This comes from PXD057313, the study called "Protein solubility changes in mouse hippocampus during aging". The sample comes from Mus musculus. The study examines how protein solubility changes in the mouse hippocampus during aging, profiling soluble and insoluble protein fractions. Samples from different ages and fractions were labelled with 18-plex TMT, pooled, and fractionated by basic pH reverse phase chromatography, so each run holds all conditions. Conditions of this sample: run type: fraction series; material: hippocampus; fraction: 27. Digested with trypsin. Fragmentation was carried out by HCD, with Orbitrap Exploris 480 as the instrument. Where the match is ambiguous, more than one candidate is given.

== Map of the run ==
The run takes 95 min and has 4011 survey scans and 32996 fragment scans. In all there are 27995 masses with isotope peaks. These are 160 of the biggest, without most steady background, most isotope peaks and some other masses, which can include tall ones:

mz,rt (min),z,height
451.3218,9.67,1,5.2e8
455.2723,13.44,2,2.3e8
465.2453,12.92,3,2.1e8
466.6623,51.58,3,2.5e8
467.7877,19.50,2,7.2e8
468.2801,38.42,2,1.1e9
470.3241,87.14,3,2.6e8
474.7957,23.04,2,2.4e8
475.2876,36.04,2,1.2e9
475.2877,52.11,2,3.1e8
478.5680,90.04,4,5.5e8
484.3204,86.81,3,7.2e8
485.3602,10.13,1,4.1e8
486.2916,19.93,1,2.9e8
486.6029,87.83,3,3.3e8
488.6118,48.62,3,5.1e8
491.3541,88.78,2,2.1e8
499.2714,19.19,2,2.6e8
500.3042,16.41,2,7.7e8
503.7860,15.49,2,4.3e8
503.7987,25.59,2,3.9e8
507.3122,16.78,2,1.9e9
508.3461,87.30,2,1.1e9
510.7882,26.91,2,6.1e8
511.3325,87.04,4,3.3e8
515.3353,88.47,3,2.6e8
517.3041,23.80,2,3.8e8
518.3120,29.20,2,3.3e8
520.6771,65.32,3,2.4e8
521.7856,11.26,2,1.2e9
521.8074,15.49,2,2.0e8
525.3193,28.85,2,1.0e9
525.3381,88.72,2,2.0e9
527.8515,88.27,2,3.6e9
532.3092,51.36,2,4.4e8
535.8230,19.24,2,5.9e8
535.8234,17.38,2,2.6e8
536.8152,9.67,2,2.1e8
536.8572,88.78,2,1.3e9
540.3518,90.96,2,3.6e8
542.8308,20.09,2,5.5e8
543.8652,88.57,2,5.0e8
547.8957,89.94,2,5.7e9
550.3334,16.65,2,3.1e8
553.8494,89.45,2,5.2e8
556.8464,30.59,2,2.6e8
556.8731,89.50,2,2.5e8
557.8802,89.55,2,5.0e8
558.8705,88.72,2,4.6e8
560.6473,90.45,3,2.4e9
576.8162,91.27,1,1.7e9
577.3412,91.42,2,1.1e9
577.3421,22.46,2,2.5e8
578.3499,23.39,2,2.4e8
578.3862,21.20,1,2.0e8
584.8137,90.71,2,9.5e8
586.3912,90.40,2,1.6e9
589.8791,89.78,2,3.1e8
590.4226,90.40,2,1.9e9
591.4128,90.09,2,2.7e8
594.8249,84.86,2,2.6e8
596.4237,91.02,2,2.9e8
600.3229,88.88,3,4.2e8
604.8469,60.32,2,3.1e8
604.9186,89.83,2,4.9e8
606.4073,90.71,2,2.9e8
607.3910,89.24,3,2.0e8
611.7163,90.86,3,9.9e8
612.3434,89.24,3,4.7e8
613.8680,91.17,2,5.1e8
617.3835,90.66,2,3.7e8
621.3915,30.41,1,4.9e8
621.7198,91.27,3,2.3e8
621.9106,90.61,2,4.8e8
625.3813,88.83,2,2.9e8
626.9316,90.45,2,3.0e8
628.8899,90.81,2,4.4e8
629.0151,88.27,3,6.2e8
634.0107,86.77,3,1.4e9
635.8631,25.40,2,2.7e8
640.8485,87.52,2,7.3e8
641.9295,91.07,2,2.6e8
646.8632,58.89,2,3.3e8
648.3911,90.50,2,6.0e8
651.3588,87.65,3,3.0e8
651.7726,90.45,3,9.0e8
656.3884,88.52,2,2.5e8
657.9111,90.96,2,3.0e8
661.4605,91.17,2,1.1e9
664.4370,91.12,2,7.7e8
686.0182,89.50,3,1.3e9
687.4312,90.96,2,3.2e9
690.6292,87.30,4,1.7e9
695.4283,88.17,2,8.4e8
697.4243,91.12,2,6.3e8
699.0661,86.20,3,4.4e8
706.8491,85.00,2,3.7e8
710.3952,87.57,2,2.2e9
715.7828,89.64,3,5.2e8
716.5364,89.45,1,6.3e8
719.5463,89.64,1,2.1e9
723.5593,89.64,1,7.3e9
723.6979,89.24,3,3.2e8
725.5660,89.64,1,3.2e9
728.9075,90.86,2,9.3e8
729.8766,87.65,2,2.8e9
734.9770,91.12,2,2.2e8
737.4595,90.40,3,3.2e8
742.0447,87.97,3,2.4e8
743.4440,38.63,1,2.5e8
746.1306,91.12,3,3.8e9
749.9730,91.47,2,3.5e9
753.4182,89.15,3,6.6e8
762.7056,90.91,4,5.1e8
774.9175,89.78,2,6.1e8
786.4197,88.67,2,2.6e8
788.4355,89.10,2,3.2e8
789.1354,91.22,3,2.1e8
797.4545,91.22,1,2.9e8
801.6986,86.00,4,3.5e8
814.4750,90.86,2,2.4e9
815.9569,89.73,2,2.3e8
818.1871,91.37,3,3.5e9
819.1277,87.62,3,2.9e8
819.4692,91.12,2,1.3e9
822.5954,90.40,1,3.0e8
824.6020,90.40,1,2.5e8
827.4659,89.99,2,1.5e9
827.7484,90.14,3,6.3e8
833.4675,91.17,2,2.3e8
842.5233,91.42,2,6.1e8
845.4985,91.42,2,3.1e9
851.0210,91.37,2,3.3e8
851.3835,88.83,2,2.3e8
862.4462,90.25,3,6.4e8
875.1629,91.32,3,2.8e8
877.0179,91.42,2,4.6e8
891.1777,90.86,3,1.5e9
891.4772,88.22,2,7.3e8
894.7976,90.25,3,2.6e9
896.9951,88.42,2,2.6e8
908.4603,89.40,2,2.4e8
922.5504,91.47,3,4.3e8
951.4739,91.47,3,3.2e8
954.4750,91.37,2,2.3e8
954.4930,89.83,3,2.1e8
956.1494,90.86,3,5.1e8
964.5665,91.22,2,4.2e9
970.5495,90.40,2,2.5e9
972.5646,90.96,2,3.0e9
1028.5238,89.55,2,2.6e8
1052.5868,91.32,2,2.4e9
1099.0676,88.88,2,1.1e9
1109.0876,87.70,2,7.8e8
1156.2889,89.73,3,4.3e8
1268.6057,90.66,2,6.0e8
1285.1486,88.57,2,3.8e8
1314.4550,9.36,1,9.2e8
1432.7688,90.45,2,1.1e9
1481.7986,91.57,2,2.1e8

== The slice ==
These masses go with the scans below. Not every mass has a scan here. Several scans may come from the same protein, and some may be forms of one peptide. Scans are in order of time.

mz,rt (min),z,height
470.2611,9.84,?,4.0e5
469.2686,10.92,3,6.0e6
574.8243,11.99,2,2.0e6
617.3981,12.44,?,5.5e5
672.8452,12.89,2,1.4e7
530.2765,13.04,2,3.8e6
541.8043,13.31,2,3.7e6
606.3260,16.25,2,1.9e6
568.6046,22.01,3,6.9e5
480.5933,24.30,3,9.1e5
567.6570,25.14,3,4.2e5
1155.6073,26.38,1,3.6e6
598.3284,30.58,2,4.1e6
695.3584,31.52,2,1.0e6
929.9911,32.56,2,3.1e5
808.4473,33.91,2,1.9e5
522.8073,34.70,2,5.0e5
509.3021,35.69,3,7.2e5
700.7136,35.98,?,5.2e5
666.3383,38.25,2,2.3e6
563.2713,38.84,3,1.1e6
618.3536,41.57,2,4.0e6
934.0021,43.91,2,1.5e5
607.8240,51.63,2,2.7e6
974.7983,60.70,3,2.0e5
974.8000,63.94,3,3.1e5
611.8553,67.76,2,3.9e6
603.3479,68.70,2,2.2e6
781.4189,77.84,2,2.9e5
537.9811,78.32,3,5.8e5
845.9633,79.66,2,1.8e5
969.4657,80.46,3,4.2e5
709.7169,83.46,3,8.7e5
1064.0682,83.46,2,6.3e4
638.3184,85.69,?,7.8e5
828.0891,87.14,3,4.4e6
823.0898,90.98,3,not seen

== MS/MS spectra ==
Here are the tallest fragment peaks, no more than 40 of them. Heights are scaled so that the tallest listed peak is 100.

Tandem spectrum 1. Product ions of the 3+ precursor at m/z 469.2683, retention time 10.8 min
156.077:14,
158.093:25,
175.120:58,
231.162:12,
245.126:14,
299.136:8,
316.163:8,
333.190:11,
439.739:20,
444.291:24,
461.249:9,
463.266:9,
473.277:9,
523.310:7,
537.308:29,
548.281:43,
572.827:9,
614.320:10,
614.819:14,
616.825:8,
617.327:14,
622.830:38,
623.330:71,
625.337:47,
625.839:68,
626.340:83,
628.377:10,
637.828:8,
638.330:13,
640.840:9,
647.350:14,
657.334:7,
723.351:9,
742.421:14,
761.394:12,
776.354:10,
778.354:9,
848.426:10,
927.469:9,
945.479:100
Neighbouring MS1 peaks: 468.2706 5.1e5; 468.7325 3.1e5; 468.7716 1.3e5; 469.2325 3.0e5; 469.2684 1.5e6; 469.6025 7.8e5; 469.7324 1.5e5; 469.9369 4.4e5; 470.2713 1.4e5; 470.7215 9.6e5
Ranking:
* [TMTpro]-RPSNVSQASR, 0.99
Fragment ions:
| m/z | ion |
|---|---|
| 158.093 | y1-17 |
| 175.120 | y1 |
| 231.162 | b1^2 |
| 245.126 | y2-17 |
| 299.136 | int(PSN) |
| 316.163 | y3-17 |
| 333.190 | y3 |
| 461.249 | y4 |
| 463.266 | p-18^3 |
| 473.277 | b6^2 |
| 537.308 | b7^2 |
| 548.281 | y5 |
| 572.827 | b8^2 |
| 628.377 | b3-17 |
| 647.350 | y6 |
| 742.421 | b4-17 |
| 761.394 | y7 |
| 848.426 | y8 |
| 927.469 | y9-18 |
| 945.479 | y9 |

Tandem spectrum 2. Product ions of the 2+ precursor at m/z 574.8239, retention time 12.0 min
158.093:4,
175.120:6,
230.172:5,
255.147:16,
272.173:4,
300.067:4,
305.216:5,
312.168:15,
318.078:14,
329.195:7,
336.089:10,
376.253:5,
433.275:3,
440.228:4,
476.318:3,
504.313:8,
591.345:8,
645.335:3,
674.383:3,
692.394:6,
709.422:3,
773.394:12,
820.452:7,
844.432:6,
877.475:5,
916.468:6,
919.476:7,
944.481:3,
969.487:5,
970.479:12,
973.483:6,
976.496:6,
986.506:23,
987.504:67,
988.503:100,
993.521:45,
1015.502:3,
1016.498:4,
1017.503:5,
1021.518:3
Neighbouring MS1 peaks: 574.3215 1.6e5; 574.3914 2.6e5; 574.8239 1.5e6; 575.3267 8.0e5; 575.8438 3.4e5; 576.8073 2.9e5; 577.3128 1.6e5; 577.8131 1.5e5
Ranking:
* [TMTpro]-AGASTQGPR, 0.99
Fragment ions:
| m/z | ion |
|---|---|
| 158.093 | y1-17 |
| 175.120 | y1 |
| 255.147 | y2-17 |
| 272.173 | y2 |
| 305.216 | whole tag |
| 312.168 | y3-17 |
| 329.195 | y3 |
| 376.253 | b1 |
| 433.275 | b2 |
| 440.228 | y4-17 |
| 476.318 | a3 |
| 504.313 | b3 |
| 591.345 | b4 |
| 645.335 | y6 |
| 674.383 | b5-18 |
| 692.394 | b5 |
| 773.394 | y8 |
| 820.452 | b6 |
| 877.475 | b7 |

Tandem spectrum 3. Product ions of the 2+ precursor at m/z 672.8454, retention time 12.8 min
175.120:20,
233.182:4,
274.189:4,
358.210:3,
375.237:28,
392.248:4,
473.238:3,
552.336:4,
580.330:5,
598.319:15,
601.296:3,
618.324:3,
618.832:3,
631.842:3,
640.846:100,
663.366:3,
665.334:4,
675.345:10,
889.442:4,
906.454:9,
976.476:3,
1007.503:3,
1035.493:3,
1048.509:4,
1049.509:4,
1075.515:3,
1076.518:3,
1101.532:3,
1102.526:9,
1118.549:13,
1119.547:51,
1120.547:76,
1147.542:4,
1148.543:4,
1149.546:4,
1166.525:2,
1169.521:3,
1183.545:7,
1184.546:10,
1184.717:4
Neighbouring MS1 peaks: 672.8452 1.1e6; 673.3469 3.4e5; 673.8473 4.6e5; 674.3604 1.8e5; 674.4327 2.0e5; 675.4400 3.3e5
Ranking:
* [TMTpro]-STSM[Oxidation]QDTVR, 0.99
Fragment ions:
| m/z | ion |
|---|---|
| 175.120 | y1 |
| 274.189 | y2 |
| 358.210 | y3-17 |
| 375.237 | y3 |
| 392.248 | b1 |
| 473.238 | y4-17 |
| 552.336 | a3 |
| 580.330 | b3 |
| 601.296 | y5-17 |
| 618.324 | y5 |
| 640.846 | p-64^2 |
| 663.366 | b4-64 |
| 889.442 | y8-64 |
| 906.454 | b6-64 |
| 1007.503 | b7-64 |

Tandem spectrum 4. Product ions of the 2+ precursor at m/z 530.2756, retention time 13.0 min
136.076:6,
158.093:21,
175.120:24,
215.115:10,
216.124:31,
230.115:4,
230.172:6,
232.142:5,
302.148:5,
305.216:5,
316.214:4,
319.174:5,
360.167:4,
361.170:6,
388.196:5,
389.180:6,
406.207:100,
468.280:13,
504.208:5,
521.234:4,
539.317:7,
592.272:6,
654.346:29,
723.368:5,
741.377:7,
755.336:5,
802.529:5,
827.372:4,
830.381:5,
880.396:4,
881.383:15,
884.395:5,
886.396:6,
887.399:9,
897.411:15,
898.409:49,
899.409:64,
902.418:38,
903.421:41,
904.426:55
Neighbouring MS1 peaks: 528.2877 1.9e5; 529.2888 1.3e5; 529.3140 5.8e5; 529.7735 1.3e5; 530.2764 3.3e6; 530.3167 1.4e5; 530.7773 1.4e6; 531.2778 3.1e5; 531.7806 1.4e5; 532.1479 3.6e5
Ranking:
* [TMTpro]-YADSSGR, 0.99
Fragment ions:
| m/z | ion |
|---|---|
| 136.076 | imm. Y |
| 158.093 | y1-17 |
| 175.120 | y1 |
| 215.115 | y2-17 |
| 232.142 | y2 |
| 302.148 | y3-17 |
| 305.216 | whole tag |
| 319.174 | y3 |
| 388.196 | y4-18 |
| 389.180 | y4-17 |
| 406.207 | y4 |
| 468.280 | b1 |
| 504.208 | y5-17 |
| 521.234 | y5 |
| 539.317 | b2 |
| 592.272 | y6 |
| 654.346 | b3 |
| 723.368 | b4-18 |
| 741.377 | b4 |

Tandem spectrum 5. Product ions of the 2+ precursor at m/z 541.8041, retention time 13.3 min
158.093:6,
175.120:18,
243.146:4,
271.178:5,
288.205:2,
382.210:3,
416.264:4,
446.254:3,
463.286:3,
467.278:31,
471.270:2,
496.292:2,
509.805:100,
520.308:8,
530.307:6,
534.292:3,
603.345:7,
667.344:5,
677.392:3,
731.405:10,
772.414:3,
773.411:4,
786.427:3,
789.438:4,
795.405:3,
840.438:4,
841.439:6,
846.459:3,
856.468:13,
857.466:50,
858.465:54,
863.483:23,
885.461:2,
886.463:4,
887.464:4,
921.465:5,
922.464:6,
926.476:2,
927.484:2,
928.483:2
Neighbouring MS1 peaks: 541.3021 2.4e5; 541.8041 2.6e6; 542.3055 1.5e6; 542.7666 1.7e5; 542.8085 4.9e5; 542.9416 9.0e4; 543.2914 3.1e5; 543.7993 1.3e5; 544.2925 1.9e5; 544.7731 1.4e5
Ranking:
* [TMTpro]-GTGM[Oxidation]QIR, 0.90
Fragment ions:
| m/z | ion |
|---|---|
| 158.093 | y1-17 |
| 175.120 | y1 |
| 271.178 | y2-17 |
| 288.205 | y2 |
| 416.264 | y3 |
| 463.286 | b2 |
| 509.805 | p-64^2 |
| 520.308 | b3 |
| 603.345 | b4-64 |
| 667.344 | b4 |
| 731.405 | b5-64 |
| 795.405 | b5 |

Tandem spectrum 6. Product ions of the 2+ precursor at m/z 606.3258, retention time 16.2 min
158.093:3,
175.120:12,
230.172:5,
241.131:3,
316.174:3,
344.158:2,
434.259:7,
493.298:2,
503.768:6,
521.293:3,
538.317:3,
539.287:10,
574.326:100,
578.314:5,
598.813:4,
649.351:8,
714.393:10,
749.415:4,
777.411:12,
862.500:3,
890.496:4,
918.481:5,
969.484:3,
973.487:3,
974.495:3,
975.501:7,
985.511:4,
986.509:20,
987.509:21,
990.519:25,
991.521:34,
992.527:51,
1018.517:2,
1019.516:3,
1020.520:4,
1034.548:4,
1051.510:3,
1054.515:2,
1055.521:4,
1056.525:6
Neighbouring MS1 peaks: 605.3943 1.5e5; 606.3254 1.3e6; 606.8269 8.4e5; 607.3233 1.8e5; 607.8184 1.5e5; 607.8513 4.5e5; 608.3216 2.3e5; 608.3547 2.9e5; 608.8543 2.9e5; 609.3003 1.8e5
Ranking:
* [TMTpro]-ESQQLM[Oxidation]R, 0.90
Fragment ions:
| m/z | ion |
|---|---|
| 158.093 | y1-17 |
| 175.120 | y1 |
| 434.259 | b1 |
| 493.298 | a2 |
| 521.293 | b2 |
| 574.326 | p-64^2 |
| 649.351 | b3 |
| 714.393 | y6-64 |
| 749.415 | a4 |
| 777.411 | b4 |
| 862.500 | a5 |
| 890.496 | b5 |
| 1019.516 | b6-18 |
| 1020.520 | b6-18 iso1 |

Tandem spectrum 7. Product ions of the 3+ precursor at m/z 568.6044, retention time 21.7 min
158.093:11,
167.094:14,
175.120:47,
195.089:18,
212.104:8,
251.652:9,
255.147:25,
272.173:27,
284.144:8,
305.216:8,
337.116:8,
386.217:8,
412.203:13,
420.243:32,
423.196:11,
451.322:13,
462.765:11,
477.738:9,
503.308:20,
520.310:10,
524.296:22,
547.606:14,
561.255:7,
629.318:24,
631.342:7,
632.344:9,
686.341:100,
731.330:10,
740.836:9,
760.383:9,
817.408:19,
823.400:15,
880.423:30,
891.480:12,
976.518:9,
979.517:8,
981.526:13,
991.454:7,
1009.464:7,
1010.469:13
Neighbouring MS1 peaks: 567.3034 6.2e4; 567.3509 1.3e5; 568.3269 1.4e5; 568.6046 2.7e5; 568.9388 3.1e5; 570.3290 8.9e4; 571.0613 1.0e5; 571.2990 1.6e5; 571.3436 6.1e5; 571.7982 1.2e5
Ranking:
* [TMTpro]-DM[Oxidation]QEGHGGWNPR, 0.99
Fragment ions:
| m/z | ion |
|---|---|
| 158.093 | y1-17 |
| 167.094 | int(GH-28) |
| 175.120 | y1 |
| 195.089 | int(GH) |
| 212.104 | int(NP) |
| 255.147 | y2-17 |
| 272.173 | y2 |
| 305.216 | whole tag |
| 386.217 | y3 |
| 412.203 | y7^2 |
| 420.243 | b1 |
| 629.318 | y5 |
| 631.342 | b3-64 |
| 686.341 | y6 |
| 760.383 | b4-64 |
| 817.408 | b5-64 |
| 823.400 | y7 |
| 880.423 | y8 |
| 991.454 | y9-18 |
| 1009.464 | y9 |

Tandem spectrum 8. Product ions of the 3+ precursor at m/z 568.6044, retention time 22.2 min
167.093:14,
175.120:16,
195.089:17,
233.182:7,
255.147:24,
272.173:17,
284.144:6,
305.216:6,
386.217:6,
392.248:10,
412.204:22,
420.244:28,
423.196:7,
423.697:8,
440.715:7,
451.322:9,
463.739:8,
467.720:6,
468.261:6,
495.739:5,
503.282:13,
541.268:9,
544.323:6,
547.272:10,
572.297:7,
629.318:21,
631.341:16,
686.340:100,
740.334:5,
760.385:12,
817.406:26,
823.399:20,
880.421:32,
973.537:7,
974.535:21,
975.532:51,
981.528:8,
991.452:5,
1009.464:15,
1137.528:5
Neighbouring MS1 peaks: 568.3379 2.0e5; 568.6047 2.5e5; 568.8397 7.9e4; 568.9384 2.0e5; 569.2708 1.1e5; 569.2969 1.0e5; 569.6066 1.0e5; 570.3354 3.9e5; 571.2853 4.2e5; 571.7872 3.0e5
The same precursor as scan 7. Shared peaks include that scan's y2, y3, y5, y6, y7, y7^2, y8 and y9.
Ranking:
* [TMTpro]-DM[Oxidation]QEGHGGWNPR, 0.99
Fragment ions:
| m/z | ion |
|---|---|
| 167.093 | int(GH-28) |
| 175.120 | y1 |
| 195.089 | int(GH) |
| 255.147 | y2-17 |
| 272.173 | y2 |
| 305.216 | whole tag |
| 386.217 | y3 |
| 392.248 | a1 |
| 412.204 | y7^2 |
| 420.244 | b1 |
| 440.715 | y8^2 |
| 503.282 | b2-64 |
| 547.272 | p-64^3 |
| 572.297 | y4 |
| 629.318 | y5 |
| 631.341 | b3-64 |
| 686.340 | y6 |
| 760.385 | b4-64 |
| 817.406 | b5-64 |
| 823.399 | y7 |
| 880.421 | y8 |
| 991.452 | y9-18 |
| 1009.464 | y9 |
| 1137.528 | y10 |

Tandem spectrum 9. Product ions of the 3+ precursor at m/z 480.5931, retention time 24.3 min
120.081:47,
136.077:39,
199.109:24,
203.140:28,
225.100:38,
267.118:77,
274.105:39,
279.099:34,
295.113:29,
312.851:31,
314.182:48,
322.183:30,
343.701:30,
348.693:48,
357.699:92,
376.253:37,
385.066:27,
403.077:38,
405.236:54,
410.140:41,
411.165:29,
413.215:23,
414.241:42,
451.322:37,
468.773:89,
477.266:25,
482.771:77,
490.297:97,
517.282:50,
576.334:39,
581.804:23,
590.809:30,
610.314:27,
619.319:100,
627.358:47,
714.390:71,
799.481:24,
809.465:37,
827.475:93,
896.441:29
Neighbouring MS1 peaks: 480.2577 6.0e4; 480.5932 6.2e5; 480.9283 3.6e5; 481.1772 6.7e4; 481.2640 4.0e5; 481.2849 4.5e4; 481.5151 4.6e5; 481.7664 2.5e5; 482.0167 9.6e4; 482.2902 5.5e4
Ranking:
* [TMTpro]-ANHSLHSEGAI, 0.99
Fragment ions:
| m/z | ion |
|---|---|
| 203.140 | y2 |
| 225.100 | int(HS) |
| 274.105 | int(SEG) |
| 314.182 | b3^2 |
| 348.693 | b4-18^2 |
| 357.699 | b4^2 |
| 376.253 | b1 |
| 405.236 | b5-18^2 |
| 411.165 | int(HSEG) |
| 414.241 | b5^2 |
| 482.771 | b6^2 |
| 490.297 | b2 |
| 517.282 | b7-18^2 |
| 581.804 | b8-18^2 |
| 590.809 | b8^2 |
| 610.314 | b9-18^2 |
| 619.319 | b9^2 |
| 627.358 | b3 |
| 714.390 | b4 |
| 799.481 | a5 |
| 809.465 | b5-18 |
| 827.475 | b5 |

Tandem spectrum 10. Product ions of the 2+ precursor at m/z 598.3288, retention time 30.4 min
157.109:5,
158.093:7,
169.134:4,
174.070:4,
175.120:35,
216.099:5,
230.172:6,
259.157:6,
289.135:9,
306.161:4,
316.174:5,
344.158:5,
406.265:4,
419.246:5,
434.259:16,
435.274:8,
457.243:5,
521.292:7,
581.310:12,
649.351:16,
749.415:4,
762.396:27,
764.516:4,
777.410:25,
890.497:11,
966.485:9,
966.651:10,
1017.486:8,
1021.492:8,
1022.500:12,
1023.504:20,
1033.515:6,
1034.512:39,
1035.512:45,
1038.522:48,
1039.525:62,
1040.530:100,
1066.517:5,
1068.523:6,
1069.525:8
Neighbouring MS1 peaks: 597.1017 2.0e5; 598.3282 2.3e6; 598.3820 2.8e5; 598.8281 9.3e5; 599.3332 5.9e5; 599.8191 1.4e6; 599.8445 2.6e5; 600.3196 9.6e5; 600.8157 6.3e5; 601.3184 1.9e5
Relative to scan 6, the neutral mass is about 15.99 Da lighter. Shared peaks include that scan's b1, b2, b3, b4, b5 and y1.
Ranking:
* [TMTpro]-ESQQLMR, 0.99
Fragment ions:
| m/z | ion |
|---|---|
| 157.109 | y1-18 |
| 158.093 | y1-17 |
| 175.120 | y1 |
| 289.135 | y2-17 |
| 306.161 | y2 |
| 344.158 | int(SQQ) |
| 406.265 | a1 |
| 419.246 | y3 |
| 434.259 | b1 |
| 457.243 | int(SQQL) |
| 521.292 | b2 |
| 649.351 | b3 |
| 749.415 | a4 |
| 762.396 | y6 |
| 777.410 | b4 |
| 890.497 | b5 |

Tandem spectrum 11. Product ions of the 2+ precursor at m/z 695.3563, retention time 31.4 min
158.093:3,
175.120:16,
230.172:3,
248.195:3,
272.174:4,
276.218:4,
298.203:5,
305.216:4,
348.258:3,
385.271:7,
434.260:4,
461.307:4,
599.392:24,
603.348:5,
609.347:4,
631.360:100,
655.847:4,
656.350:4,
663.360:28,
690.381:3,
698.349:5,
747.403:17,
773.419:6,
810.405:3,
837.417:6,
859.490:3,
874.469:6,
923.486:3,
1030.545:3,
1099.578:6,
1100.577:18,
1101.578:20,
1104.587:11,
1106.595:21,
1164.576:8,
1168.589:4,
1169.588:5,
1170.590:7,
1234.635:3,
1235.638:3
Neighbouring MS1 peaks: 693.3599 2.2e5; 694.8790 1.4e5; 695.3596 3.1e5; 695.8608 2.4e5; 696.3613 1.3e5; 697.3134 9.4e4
Ranking:
* [TMTpro]-M[Oxidation]TM[Oxidation]SSLVER, 0.90
Fragment ions:
| m/z | ion |
|---|---|
| 158.093 | y1-17 |
| 175.120 | y1 |
| 305.216 | whole tag |
| 603.348 | y5 |
| 663.360 | p-64^2 |
| 690.381 | y6 |
| 773.419 | y7-64 |
| 837.417 | y7 |
| 874.469 | y8-64 |
| 923.486 | b6-64 |

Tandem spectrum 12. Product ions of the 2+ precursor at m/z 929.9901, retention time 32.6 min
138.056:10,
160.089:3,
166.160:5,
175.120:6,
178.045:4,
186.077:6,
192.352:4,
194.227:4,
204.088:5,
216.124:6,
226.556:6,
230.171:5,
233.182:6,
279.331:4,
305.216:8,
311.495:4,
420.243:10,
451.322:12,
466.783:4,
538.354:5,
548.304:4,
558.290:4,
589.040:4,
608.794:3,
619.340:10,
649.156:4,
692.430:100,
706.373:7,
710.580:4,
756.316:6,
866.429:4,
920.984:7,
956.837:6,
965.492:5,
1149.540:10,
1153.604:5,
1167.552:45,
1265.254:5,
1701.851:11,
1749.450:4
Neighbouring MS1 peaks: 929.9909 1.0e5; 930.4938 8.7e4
Ranking:
* [TMTpro]-DQASGTTSDPGSK[TMTpro], 0.99
Fragment ions:
| m/z | ion |
|---|---|
| 305.216 | whole tag |
| 420.243 | b1 |
| 451.322 | y1 |
| 538.354 | y2 |
| 548.304 | b2 |
| 619.340 | b3 |
| 692.430 | y4 |
| 706.373 | b4 |
| 920.984 | p-18^2 |
| 965.492 | b7 |
| 1149.540 | b9-18 |
| 1153.604 | y9 |
| 1167.552 | b9 |

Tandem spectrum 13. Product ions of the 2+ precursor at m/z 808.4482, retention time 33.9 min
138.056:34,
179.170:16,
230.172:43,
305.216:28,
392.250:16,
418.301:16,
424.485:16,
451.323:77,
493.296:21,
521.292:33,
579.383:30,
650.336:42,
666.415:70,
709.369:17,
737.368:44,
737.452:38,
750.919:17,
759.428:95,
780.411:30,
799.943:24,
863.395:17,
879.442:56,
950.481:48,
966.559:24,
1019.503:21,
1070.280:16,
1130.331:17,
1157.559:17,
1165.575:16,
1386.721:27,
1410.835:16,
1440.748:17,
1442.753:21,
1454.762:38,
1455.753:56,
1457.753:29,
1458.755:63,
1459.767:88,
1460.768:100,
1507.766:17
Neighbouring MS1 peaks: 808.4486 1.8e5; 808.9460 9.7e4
Ranking:
* [TMTpro]-SEESAAASQK[TMTpro], 0.99
Fragment ions:
| m/z | ion |
|---|---|
| 305.216 | whole tag |
| 392.250 | b1 |
| 451.323 | y1 |
| 493.296 | a2 |
| 521.292 | b2 |
| 579.383 | y2 |
| 650.336 | b3 |
| 666.415 | y3 |
| 709.369 | a4 |
| 737.368 | b4 |
| 737.452 | y4 |
| 879.442 | b6 |
| 950.481 | b7 |
| 966.559 | y7 |
| 1019.503 | b8-18 |
| 1165.575 | b9 |

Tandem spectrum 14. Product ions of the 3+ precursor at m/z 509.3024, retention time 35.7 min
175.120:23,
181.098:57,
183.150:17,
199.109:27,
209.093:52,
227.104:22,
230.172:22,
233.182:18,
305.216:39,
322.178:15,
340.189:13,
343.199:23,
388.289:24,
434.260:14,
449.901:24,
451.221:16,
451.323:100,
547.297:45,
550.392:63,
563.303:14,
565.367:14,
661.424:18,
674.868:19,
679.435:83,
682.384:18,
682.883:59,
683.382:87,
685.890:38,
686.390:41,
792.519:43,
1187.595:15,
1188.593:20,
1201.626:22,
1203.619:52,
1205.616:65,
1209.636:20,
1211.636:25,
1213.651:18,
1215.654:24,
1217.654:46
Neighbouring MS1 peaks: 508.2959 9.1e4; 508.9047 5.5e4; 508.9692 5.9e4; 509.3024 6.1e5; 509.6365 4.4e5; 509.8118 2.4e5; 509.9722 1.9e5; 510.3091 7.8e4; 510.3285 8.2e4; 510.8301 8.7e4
Ranking:
* [TMTpro]-EEERLNK[TMTpro], 0.50
Fragment ions:
| m/z | ion |
|---|---|
| 305.216 | whole tag |
| 434.260 | b1 |
| 451.323 | y1 |
| 563.303 | b2 |
| 565.367 | y2 |
| 661.424 | y3-17 |

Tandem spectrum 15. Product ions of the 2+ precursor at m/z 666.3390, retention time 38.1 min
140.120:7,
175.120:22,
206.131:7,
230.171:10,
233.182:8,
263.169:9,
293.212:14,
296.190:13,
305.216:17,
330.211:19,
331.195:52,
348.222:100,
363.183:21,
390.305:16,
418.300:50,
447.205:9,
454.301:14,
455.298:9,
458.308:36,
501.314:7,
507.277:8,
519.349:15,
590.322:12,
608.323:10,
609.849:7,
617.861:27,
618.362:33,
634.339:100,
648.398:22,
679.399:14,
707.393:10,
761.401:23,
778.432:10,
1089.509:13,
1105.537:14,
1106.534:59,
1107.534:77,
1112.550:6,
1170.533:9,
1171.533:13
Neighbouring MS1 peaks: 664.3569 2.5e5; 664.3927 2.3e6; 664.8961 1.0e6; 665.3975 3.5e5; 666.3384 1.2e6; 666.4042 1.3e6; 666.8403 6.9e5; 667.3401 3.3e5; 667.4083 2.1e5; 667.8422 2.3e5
Ranking:
* [TMTpro]-SDTVATMM[Oxidation]R, 0.45
* [TMTpro]-SDTVATM[Oxidation]MR, 0.40
Same sequence; the site is what is uncertain.
Fragment ions for the leading candidate:
| m/z | ion |
|---|---|
| 175.120 | y1 |
| 305.216 | whole tag |
| 507.277 | b2 |
| 608.323 | b3 |
| 634.339 | p-64^2 |
| 679.399 | a4 |
| 707.393 | b4 |
| 761.401 | y7-64 |
| 778.432 | b5 |

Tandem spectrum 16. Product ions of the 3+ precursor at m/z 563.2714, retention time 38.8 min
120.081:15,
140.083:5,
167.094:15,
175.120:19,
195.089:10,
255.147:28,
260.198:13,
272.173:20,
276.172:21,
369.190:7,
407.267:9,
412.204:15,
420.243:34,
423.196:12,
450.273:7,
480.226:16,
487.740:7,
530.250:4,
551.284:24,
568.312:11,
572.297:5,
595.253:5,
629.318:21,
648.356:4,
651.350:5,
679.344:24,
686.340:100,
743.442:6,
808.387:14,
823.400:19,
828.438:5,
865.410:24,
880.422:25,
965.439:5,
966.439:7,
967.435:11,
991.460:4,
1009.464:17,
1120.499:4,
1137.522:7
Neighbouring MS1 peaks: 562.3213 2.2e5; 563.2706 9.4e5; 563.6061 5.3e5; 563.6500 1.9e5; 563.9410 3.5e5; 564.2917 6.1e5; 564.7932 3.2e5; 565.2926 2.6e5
Relative to scan 7, the neutral mass is about 16.00 Da lighter. The peaks in common include that scan's y1, y2, y5, y6, y7, y7^2, y8 and y9.
Ranking:
* [TMTpro]-DMQEGHGGWNPR, 0.99
Fragment ions:
| m/z | ion |
|---|---|
| 167.094 | int(GH-28) |
| 175.120 | y1 |
| 195.089 | int(GH) |
| 255.147 | y2-17 |
| 272.173 | y2 |
| 369.190 | y3-17 |
| 412.204 | y7^2 |
| 420.243 | b1 |
| 530.250 | b7^2 |
| 551.284 | b2 |
| 572.297 | y4 |
| 629.318 | y5 |
| 651.350 | a3 |
| 679.344 | b3 |
| 686.340 | y6 |
| 808.387 | b4 |
| 823.400 | y7 |
| 865.410 | b5 |
| 880.422 | y8 |
| 991.460 | y9-18 |
| 1009.464 | y9 |
| 1120.499 | y10-17 |
| 1137.522 | y10 |

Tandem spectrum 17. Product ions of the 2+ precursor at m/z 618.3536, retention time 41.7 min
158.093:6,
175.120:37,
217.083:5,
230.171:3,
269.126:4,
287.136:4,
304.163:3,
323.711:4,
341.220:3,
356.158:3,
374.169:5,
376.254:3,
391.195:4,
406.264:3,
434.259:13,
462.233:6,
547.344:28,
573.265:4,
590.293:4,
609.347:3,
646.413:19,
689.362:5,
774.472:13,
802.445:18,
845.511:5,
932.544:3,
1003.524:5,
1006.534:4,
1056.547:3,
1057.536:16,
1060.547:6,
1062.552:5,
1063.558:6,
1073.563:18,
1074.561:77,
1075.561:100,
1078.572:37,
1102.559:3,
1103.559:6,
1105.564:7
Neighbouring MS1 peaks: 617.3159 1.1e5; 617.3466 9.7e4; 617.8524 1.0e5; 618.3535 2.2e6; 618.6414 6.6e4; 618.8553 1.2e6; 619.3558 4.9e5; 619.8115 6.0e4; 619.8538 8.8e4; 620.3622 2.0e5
Ranking:
* [TMTpro]-ELVQASER, 0.99
Fragment ions:
| m/z | ion |
|---|---|
| 158.093 | y1-17 |
| 175.120 | y1 |
| 287.136 | y2-17 |
| 304.163 | y2 |
| 341.220 | int(LVQ) |
| 374.169 | y3-17 |
| 391.195 | y3 |
| 406.264 | a1 |
| 434.259 | b1 |
| 462.233 | y4 |
| 547.344 | b2 |
| 573.265 | y5-17 |
| 590.293 | y5 |
| 609.347 | p-18^2 |
| 646.413 | b3 |
| 689.362 | y6 |
| 774.472 | b4 |
| 802.445 | y7 |
| 845.511 | b5 |
| 932.544 | b6 |

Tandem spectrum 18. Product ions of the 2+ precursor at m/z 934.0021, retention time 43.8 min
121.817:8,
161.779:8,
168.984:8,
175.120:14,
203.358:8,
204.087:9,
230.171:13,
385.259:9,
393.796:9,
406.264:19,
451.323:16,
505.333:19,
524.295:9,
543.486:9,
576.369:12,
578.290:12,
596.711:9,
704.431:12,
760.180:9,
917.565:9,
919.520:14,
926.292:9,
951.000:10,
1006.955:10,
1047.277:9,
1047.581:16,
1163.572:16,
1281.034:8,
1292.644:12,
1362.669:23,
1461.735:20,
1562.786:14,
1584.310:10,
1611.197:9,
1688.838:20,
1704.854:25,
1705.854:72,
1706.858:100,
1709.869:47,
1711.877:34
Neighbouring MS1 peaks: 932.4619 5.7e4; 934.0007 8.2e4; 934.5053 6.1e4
Ranking:
* [TMTpro]-TVAQSQQLETSSQR, 0.99
Fragment ions:
| m/z | ion |
|---|---|
| 175.120 | y1 |
| 406.264 | b1 |
| 505.333 | b2 |
| 576.369 | b3 |
| 578.290 | y5 |
| 704.431 | b4 |
| 919.520 | b6 |
| 1047.581 | b7 |
| 1163.572 | y10 |
| 1362.669 | y12 |
| 1461.735 | y13 |

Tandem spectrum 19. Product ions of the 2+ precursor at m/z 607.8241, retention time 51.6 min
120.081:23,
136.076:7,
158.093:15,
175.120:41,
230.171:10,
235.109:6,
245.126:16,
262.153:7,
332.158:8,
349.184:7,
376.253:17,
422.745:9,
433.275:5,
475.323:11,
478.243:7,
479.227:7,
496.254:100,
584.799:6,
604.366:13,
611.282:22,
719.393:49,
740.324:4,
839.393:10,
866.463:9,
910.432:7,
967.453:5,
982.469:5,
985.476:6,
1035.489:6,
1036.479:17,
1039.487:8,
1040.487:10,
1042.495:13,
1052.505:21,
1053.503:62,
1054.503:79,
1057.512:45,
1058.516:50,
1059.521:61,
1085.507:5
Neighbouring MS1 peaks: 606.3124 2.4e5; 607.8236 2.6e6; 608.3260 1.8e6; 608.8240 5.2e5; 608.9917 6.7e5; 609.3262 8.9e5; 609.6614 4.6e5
Ranking:
* [TMTpro]-AVEDFSSR, 0.99
Fragment ions:
| m/z | ion |
|---|---|
| 120.081 | imm. F |
| 158.093 | y1-17 |
| 175.120 | y1 |
| 235.109 | int(FS) |
| 245.126 | y2-17 |
| 262.153 | y2 |
| 332.158 | y3-17 |
| 349.184 | y3 |
| 376.253 | b1 |
| 475.323 | b2 |
| 478.243 | y4-18 |
| 479.227 | y4-17 |
| 496.254 | y4 |
| 604.366 | b3 |
| 611.282 | y5 |
| 719.393 | b4 |
| 740.324 | y6 |
| 839.393 | y7 |
| 866.463 | b5 |

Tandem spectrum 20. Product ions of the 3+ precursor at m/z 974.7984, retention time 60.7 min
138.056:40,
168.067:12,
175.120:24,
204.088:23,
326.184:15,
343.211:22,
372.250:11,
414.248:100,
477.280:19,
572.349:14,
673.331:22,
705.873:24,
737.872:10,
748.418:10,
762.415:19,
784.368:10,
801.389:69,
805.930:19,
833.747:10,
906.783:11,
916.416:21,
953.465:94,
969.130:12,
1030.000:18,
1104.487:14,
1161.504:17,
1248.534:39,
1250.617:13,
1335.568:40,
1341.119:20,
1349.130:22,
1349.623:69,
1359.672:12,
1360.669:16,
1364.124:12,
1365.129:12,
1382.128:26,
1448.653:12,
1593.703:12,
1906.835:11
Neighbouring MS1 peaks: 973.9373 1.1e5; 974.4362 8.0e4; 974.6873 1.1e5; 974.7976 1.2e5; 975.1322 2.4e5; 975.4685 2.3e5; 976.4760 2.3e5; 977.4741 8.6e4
Ranking:
* [TMTpro]-RQPM[Oxidation]PSPSEGSLSSGGMDQGSDAPAR, 0.90
Fragment ions:
| m/z | ion |
|---|---|
| 175.120 | y1 |
| 326.184 | y3-17 |
| 343.211 | y3 |
| 414.248 | y4 |
| 572.349 | b2-17 |
| 673.331 | y7 |
| 737.872 | b11^2 |
| 784.368 | y8-17 |
| 801.389 | y8 |
| 916.416 | y9 |
| 953.465 | p-64^3 |
| 969.130 | p-17^3 |
| 1104.487 | y11 |
| 1161.504 | y12 |
| 1248.534 | y13 |
| 1335.568 | y14 |
| 1448.653 | y15 |

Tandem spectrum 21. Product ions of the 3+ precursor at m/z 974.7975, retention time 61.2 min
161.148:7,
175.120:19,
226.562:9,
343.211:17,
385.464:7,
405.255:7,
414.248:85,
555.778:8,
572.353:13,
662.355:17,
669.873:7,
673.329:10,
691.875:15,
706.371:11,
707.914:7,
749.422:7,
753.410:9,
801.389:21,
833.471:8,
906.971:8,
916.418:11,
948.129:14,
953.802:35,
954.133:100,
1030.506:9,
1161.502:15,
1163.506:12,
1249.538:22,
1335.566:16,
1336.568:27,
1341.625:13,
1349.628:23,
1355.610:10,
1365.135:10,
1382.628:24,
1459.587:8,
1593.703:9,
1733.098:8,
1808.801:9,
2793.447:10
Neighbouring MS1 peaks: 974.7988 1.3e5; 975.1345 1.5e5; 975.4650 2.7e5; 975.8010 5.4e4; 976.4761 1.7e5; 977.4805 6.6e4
Same precursor as scan 20. The peaks in common include that scan's y1, y3, y4, y7, y8, y9, y12 and y14.
Ranking:
* [TMTpro]-RQPM[Oxidation]PSPSEGSLSSGGMDQGSDAPAR, 0.90
Fragment ions:
| m/z | ion |
|---|---|
| 175.120 | y1 |
| 343.211 | y3 |
| 414.248 | y4 |
| 572.353 | b2-17 |
| 673.329 | y7 |
| 801.389 | y8 |
| 833.471 | b4 |
| 916.418 | y9 |
| 1161.502 | y12 |
| 1335.566 | y14 |

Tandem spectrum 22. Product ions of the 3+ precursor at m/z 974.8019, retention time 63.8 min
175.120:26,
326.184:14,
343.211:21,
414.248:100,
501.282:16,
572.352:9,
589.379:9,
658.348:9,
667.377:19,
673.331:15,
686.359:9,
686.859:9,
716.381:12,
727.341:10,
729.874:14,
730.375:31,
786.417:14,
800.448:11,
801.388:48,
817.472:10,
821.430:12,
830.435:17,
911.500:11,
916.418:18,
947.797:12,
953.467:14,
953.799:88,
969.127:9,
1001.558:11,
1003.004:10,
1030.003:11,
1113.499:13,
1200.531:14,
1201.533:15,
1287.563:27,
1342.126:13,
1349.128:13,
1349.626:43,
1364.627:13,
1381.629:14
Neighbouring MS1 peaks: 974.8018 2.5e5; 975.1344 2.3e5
The same precursor as scan 20, but 3 min later. A modification may sit on another residue here, which would move the fragments between the two sites. Recurring here: that scan's y1, y3, y4, y7, y8 and y9.
Ranking:
* [TMTpro]-RQPMPSPSEGSLSSGGM[Oxidation]DQGSDAPAR, 0.90
Fragment ions:
| m/z | ion |
|---|---|
| 175.120 | y1 |
| 326.184 | y3-17 |
| 343.211 | y3 |
| 414.248 | y4 |
| 501.282 | b6^2 |
| 572.352 | b2-17 |
| 589.379 | b2 |
| 673.331 | y7 |
| 686.359 | b10^2 |
| 686.859 | b10^2 iso1 |
| 729.874 | b11^2 |
| 786.417 | b12^2 |
| 800.448 | b4-17 |
| 801.388 | y8 |
| 817.472 | b4 |
| 916.418 | y9 |
| 953.467 | p-64^3 |
| 969.127 | p-17^3 |
| 1001.558 | b6 |
| 1113.499 | y12-64 |
| 1200.531 | y13-64 |
| 1201.533 | y13-64 iso1 |
| 1287.563 | y14-64 |

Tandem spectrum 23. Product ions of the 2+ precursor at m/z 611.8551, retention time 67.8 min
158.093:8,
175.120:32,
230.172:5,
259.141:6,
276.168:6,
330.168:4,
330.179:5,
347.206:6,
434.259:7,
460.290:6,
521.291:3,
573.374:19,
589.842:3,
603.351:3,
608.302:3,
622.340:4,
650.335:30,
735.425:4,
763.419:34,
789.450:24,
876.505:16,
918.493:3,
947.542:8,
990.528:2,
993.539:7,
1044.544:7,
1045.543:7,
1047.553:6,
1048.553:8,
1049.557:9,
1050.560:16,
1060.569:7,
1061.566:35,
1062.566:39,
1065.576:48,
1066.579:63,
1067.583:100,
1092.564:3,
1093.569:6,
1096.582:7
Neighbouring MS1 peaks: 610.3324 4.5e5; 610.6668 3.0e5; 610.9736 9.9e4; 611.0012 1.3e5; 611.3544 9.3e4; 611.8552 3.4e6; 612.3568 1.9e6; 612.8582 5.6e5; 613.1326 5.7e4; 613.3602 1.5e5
Ranking:
* [TMTpro]-ESELLATR, 0.99
Fragment ions:
| m/z | ion |
|---|---|
| 158.093 | y1-17 |
| 175.120 | y1 |
| 259.141 | y2-17 |
| 276.168 | y2 |
| 330.168 | int(SEL) |
| 330.179 | y3-17 |
| 347.206 | y3 |
| 434.259 | b1 |
| 460.290 | y4 |
| 521.291 | b2 |
| 573.374 | y5 |
| 622.340 | a3 |
| 650.335 | b3 |
| 735.425 | a4 |
| 763.419 | b4 |
| 789.450 | y7 |
| 876.505 | b5 |
| 947.542 | b6 |

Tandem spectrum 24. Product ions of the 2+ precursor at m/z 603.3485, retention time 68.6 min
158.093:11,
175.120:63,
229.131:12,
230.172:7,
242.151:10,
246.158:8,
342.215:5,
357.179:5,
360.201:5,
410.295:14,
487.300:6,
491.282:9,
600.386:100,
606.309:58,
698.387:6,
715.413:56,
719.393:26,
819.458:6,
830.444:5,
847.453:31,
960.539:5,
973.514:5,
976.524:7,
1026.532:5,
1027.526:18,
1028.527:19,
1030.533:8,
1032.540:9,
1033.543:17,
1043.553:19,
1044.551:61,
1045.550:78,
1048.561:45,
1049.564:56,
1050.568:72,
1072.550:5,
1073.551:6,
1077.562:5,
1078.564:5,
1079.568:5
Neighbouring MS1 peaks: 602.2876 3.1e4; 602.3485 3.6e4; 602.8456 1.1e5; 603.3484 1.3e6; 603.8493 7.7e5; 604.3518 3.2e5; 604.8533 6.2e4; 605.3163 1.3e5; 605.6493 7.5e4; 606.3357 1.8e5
Ranking:
* [TMTpro]-ADDLQLAR, 0.99
Fragment ions:
| m/z | ion |
|---|---|
| 158.093 | y1-17 |
| 175.120 | y1 |
| 229.131 | y2-17 |
| 242.151 | int(LQ) |
| 246.158 | y2 |
| 342.215 | y3-17 |
| 357.179 | int(DLQ) |
| 487.300 | y4 |
| 491.282 | b2 |
| 600.386 | y5 |
| 606.309 | b3 |
| 698.387 | y6-17 |
| 715.413 | y6 |
| 719.393 | b4 |
| 819.458 | a5 |
| 830.444 | y7 |
| 847.453 | b5 |
| 960.539 | b6 |

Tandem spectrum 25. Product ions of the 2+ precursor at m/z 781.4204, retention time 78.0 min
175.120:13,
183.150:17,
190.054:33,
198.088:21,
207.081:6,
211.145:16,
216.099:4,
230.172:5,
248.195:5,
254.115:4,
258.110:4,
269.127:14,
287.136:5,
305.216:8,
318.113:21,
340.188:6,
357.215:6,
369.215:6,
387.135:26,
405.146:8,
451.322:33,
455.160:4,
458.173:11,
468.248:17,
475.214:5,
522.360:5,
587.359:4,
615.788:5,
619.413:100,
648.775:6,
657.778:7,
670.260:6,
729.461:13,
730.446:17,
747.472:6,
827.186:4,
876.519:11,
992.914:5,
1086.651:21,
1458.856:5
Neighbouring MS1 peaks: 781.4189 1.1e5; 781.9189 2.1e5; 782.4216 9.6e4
Ranking:
* [Acetyl]-M[Oxidation]QSAPLEQPAK[TMTpro], 0.99
Fragment ions:
| m/z | ion |
|---|---|
| 183.150 | int(PL-28) |
| 190.054 | b1 |
| 198.088 | int(QS-18) |
| 211.145 | int(PL) |
| 216.099 | int(QS) |
| 254.115 | b2-64 |
| 258.110 | int(EQ) |
| 269.127 | int(QSA-18) |
| 287.136 | int(QSA) |
| 305.216 | whole tag |
| 318.113 | b2 |
| 340.188 | int(PLE) |
| 369.215 | int(SAPL) |
| 387.135 | b3-18 |
| 405.146 | b3 |
| 451.322 | y1 |
| 458.173 | b4-18 |
| 468.248 | int(PLEQ) |
| 522.360 | y2 |
| 619.413 | y3 |
| 729.461 | y4-18 |
| 730.446 | y4-17 |
| 747.472 | y4 |
| 876.519 | y5 |
| 1086.651 | y7 |

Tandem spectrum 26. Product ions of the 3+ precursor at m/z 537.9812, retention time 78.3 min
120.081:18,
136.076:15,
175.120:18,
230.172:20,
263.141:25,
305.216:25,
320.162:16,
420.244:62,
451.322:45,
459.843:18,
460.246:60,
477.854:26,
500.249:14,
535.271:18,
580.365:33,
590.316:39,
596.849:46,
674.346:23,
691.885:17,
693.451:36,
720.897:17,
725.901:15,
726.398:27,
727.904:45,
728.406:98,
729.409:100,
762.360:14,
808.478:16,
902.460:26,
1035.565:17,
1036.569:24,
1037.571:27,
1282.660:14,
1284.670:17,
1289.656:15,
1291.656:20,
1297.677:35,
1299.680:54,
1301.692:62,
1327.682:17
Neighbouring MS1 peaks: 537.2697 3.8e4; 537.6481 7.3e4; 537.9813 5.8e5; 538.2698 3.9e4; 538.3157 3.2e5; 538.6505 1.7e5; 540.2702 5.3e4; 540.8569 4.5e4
Ranking:
* [TMTpro]-DDRLDIEK[TMTpro], 0.99
Fragment ions:
| m/z | ion |
|---|---|
| 305.216 | whole tag |
| 420.244 | b1 |
| 451.322 | y1 |
| 460.246 | b5^2 |
| 500.249 | int(DRLD) |
| 535.271 | b2 |
| 580.365 | y2 |
| 596.849 | y7^2 |
| 674.346 | b3-17 |
| 693.451 | y3 |
| 808.478 | y4 |
| 902.460 | b5-17 |

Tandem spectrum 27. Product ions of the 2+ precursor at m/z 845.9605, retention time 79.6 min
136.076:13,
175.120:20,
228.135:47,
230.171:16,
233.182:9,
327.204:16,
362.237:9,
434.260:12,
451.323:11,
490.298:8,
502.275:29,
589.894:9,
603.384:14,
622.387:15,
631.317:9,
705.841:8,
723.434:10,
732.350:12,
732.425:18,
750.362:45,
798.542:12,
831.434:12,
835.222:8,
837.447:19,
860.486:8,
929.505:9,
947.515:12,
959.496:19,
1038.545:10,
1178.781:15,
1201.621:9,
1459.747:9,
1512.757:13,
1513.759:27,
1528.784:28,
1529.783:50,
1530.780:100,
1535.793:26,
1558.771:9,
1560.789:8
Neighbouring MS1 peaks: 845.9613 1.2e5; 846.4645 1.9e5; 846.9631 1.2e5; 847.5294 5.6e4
Ranking:
* [TMTpro]-GQLEQSIEVNNR, 0.99
Fragment ions:
| m/z | ion |
|---|---|
| 175.120 | y1 |
| 362.237 | b1 |
| 490.298 | b2 |
| 502.275 | y4 |
| 603.384 | b3 |
| 631.317 | y5 |
| 732.425 | b4 |
| 831.434 | y7 |
| 837.447 | p-17^2 |
| 860.486 | b5 |
| 929.505 | b6-18 |
| 947.515 | b6 |
| 959.496 | y8 |
| 1201.621 | y10 |

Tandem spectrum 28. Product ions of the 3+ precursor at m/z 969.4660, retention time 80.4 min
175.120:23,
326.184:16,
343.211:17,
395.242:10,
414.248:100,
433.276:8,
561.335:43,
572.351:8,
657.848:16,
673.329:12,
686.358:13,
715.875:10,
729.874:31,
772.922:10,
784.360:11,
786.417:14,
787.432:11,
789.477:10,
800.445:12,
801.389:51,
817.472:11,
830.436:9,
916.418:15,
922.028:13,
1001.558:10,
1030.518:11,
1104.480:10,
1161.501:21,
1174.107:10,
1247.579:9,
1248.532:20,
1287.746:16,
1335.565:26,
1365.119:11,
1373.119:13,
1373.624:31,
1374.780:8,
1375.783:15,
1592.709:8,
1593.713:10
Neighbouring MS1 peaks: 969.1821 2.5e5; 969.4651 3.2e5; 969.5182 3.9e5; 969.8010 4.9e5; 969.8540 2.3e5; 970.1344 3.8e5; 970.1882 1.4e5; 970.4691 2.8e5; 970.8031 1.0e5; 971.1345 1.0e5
Against scan 21, this peptide measures about 15.99 Da lighter. Shared peaks include scan 21's y1, y3, y4, y7, y8, y9, y12 and y14. Shifted by that mass: that scan's b4 to 817.472.
Ranking:
* [TMTpro]-RQPMPSPSEGSLSSGGMDQGSDAPAR, 0.99
Fragment ions:
| m/z | ion |
|---|---|
| 175.120 | y1 |
| 326.184 | y3-17 |
| 343.211 | y3 |
| 414.248 | y4 |
| 572.351 | b2-17 |
| 657.848 | b9^2 |
| 673.329 | y7 |
| 686.358 | b10^2 |
| 729.874 | b11^2 |
| 784.360 | y8-17 |
| 786.417 | b12^2 |
| 789.477 | a4 |
| 800.445 | b4-17 |
| 801.389 | y8 |
| 817.472 | b4 |
| 916.418 | y9 |
| 1001.558 | b6 |
| 1104.480 | y11 |
| 1161.501 | y12 |
| 1248.532 | y13 |
| 1335.565 | y14 |
| 1592.709 | y17 |
| 1593.713 | y17 iso1 |
Probable second peptide in the scan: [TMTpro]-AGQPEAGDGTTEISPTGAAGPEK[TMTpro]R/3 at m/z 969.18, with b2 433.276, b3 561.335, b5 787.432, b8 1030.518, y10 1287.746, y11 1374.780

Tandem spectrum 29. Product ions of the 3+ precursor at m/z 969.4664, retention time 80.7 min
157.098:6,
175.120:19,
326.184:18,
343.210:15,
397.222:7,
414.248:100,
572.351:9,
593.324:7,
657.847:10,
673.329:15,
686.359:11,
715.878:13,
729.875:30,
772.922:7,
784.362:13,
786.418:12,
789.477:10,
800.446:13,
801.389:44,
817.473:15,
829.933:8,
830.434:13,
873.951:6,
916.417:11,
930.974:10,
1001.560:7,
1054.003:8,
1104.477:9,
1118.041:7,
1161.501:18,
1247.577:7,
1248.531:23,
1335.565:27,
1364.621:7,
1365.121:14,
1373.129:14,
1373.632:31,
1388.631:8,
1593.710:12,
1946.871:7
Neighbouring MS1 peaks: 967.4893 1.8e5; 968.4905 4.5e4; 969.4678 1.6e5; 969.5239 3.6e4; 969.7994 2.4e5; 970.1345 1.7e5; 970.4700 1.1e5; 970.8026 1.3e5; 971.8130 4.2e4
The same precursor as scan 28 and at about the same time. Recurring here: that scan's y4, y7, y8, y9, y11, y12, y13 and y14.
Ranking:
* [TMTpro]-RQPMPSPSEGSLSSGGMDQGSDAPAR, 0.99
Fragment ions:
| m/z | ion |
|---|---|
| 175.120 | y1 |
| 326.184 | y3-17 |
| 343.210 | y3 |
| 397.222 | y4-17 |
| 414.248 | y4 |
| 572.351 | b2-17 |
| 593.324 | b8^2 |
| 657.847 | b9^2 |
| 673.329 | y7 |
| 686.359 | b10^2 |
| 729.875 | b11^2 |
| 784.362 | y8-17 |
| 786.418 | b12^2 |
| 789.477 | a4 |
| 800.446 | b4-17 |
| 801.389 | y8 |
| 817.473 | b4 |
| 829.933 | b13^2 |
| 830.434 | b13^2 iso1 |
| 916.417 | y9 |
| 1001.560 | b6 |
| 1104.477 | y11 |
| 1161.501 | y12 |
| 1248.531 | y13 |
| 1335.565 | y14 |

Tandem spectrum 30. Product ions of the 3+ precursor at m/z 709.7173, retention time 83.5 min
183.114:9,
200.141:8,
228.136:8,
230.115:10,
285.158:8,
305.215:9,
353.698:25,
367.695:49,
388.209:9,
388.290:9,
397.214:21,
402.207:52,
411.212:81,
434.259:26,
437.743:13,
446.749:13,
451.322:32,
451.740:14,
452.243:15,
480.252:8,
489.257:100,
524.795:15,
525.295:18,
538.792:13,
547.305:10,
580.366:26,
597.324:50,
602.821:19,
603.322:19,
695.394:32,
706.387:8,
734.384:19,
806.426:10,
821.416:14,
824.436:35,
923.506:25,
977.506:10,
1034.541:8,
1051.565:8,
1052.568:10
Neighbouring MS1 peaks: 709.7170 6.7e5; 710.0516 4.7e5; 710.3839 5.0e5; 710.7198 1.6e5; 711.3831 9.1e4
Ranking:
* [TMTpro]-EYHSVGVQVEDEK[TMTpro], 0.99
Fragment ions:
| m/z | ion |
|---|---|
| 200.141 | int(VQ-28) |
| 228.136 | int(VQ) |
| 285.158 | int(GVQ) |
| 305.215 | whole tag |
| 367.695 | b3^2 |
| 402.207 | b4-18^2 |
| 411.212 | b4^2 |
| 434.259 | b1 |
| 451.322 | y1 |
| 451.740 | b5-18^2 |
| 452.243 | b5-18^2 iso1 |
| 480.252 | b6-18^2 |
| 489.257 | b6^2 |
| 538.792 | b7^2 |
| 580.366 | y2 |
| 597.324 | b2 |
| 602.821 | b8^2 |
| 603.322 | b8^2 iso1 |
| 695.394 | y3 |
| 706.387 | a3 |
| 734.384 | b3 |
| 806.426 | y4-18 |
| 821.416 | b4 |
| 824.436 | y4 |
| 923.506 | y5 |
| 977.506 | b6 |
| 1034.541 | y6-17 |
| 1051.565 | y6 |
| 1052.568 | y6 iso1 |

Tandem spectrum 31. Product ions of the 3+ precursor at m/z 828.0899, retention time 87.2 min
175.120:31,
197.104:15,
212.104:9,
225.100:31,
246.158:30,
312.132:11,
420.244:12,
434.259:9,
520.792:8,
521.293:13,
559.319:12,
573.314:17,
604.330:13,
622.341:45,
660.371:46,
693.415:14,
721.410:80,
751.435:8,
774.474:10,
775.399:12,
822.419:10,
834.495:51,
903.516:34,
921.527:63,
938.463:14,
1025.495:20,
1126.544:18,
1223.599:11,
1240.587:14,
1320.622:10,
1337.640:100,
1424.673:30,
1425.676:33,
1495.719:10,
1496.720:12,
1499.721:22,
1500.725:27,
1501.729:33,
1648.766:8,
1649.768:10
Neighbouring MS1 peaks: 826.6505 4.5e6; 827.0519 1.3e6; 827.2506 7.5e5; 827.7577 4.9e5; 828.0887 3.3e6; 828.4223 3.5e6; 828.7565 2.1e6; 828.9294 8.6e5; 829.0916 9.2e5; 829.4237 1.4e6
Ranking:
* [TMTpro]-DTTVISHSPNTSYDTALEAR, 0.99
Fragment ions:
| m/z | ion |
|---|---|
| 175.120 | y1 |
| 197.104 | int(SH-28) |
| 212.104 | int(PN) |
| 225.100 | int(SH) |
| 246.158 | y2 |
| 312.132 | int(SHS) |
| 420.244 | b1 |
| 520.792 | b7-18^2 |
| 521.293 | b2 |
| 559.319 | y5 |
| 573.314 | b8^2 |
| 604.330 | b3-18 |
| 622.341 | b3 |
| 660.371 | y6 |
| 693.415 | a4 |
| 721.410 | b4 |
| 775.399 | y7 |
| 822.419 | p-17^3 |
| 834.495 | b5 |
| 903.516 | b6-18 |
| 921.527 | b6 |
| 938.463 | y8 |
| 1025.495 | y9 |
| 1126.544 | y10 |
| 1240.587 | y11 |
| 1320.622 | y12-17 |
| 1337.640 | y12 |
| 1424.673 | y13 |
| 1425.676 | y13 iso1 |
| 1648.766 | y15 |
| 1649.768 | y15 iso1 |

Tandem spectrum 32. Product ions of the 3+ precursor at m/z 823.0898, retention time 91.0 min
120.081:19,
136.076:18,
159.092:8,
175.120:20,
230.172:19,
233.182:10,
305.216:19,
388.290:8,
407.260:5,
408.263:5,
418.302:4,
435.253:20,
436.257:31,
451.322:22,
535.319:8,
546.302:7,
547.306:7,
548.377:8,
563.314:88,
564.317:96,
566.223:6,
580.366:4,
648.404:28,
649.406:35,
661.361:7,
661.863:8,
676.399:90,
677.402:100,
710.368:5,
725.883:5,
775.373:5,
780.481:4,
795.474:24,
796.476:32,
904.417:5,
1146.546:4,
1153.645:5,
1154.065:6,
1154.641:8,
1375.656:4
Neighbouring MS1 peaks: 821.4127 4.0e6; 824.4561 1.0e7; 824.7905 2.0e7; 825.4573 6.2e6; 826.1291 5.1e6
Ranking:
* [TMTpro]-REFQLDLDEIENDNGTVR, 0.90
Fragment ions:
| m/z | ion |
|---|---|
| 120.081 | imm. F |
| 175.120 | y1 |
| 305.216 | whole tag |
| 546.302 | y5 |
| 547.306 | b6^2 |
| 661.361 | b8^2 |
| 661.863 | b8^2 iso1 |
| 725.883 | b9^2 |
| 775.373 | y7 |
| 904.417 | y8 |
| 1146.546 | y10 |

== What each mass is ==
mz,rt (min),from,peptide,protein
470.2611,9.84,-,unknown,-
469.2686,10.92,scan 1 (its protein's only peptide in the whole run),[TMTpro]-RPSNVSQASR,Scn2a (rests on one peptide)
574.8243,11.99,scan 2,[TMTpro]-AGASTQGPR,Ksr1
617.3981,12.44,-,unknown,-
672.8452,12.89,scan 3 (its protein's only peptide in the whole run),[TMTpro]-STSM[Oxidation]QDTVR,Shank3 (rests on one peptide)
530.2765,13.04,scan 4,[TMTpro]-YADSSGR,Sbf1
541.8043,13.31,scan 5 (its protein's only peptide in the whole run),[TMTpro]-GTGM[Oxidation]QIR,Dnaja1 (rests on one peptide)
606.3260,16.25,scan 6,[TMTpro]-ESQQLM[Oxidation]R,Eea1
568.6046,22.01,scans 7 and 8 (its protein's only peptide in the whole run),[TMTpro]-DM[Oxidation]QEGHGGWNPR,Mib2 (rests on one peptide)
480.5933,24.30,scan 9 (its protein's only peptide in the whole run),[TMTpro]-ANHSLHSEGAI,Cnnm2 (rests on one peptide)
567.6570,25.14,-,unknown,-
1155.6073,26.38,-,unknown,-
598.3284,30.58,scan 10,[TMTpro]-ESQQLMR,Eea1
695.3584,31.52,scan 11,[TMTpro]-M[Oxidation]TM[Oxidation]SSLVER,Sbf1
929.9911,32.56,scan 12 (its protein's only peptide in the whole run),[TMTpro]-DQASGTTSDPGSK[TMTpro],Pitpnm2 (rests on one peptide)
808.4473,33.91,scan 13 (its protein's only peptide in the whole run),[TMTpro]-SEESAAASQK[TMTpro],Tulp3 (rests on one peptide)
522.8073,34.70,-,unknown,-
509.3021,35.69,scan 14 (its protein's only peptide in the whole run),[TMTpro]-EEERLNK[TMTpro] (uncertain),"Hacd3, if the peptide is right (rests on one peptide)"
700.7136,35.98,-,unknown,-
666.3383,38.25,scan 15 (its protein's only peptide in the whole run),[TMTpro]-SDTVATMM[Oxidation]R (site uncertain),Shank2 (rests on one peptide)
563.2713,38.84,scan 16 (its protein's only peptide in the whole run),[TMTpro]-DMQEGHGGWNPR,Mib2 (rests on one peptide)
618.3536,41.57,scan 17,[TMTpro]-ELVQASER,Cdc42bpa
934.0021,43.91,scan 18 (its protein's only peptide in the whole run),[TMTpro]-TVAQSQQLETSSQR,Rfc3 (rests on one peptide)
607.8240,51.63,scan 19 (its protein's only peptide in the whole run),[TMTpro]-AVEDFSSR,Birc2 (rests on one peptide)
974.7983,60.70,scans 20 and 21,[TMTpro]-RQPM[Oxidation]PSPSEGSLSSGGMDQGSDAPAR,Cdc42bpa
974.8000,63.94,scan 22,[TMTpro]-RQPMPSPSEGSLSSGGM[Oxidation]DQGSDAPAR,Cdc42bpa
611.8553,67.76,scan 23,[TMTpro]-ESELLATR,Eea1
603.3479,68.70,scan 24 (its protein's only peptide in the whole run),[TMTpro]-ADDLQLAR,Prrt3 (rests on one peptide)
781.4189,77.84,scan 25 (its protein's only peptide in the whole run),[Acetyl]-M[Oxidation]QSAPLEQPAK[TMTpro],Samhd1 (rests on one peptide)
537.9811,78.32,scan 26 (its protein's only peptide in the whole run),[TMTpro]-DDRLDIEK[TMTpro],Tbc1d7 (rests on one peptide)
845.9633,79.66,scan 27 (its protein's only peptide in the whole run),[TMTpro]-GQLEQSIEVNNR,Pde4dip (rests on one peptide)
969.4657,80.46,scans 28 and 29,[TMTpro]-RQPMPSPSEGSLSSGGMDQGSDAPAR,Cdc42bpa
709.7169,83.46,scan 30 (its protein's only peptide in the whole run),[TMTpro]-EYHSVGVQVEDEK[TMTpro],Dlgap2 (rests on one peptide)
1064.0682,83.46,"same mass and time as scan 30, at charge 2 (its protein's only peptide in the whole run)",[TMTpro]-EYHSVGVQVEDEK[TMTpro],Dlgap2 (rests on one peptide)
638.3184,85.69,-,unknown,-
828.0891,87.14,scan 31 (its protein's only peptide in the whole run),[TMTpro]-DTTVISHSPNTSYDTALEAR,Amot (rests on one peptide)
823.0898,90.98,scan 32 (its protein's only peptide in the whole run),[TMTpro]-REFQLDLDEIENDNGTVR,Ckap5 (rests on one peptide)

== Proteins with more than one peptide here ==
- Scans 4 and 11: 2 peptides of Myotubularin-related protein 5 (Sbf1, Q6ZPE2). These scans cover residues 1116-1124 and 1255-1261 of its 1867 residues.
- Scans 6, 10 and 23: 2 peptides of Early endosome antigen 1 (Eea1, Q8BL66). These scans cover residues 1039-1046 and 1191-1197 of its 1411 residues.
- Scans 17, 20, 21, 22, 28 and 29: 2 peptides of Serine/threonine-protein kinase MRCK alpha (Cdc42bpa, Q3UU96). These scans cover residues 550-557 and 1646-1671 of its 1719 residues.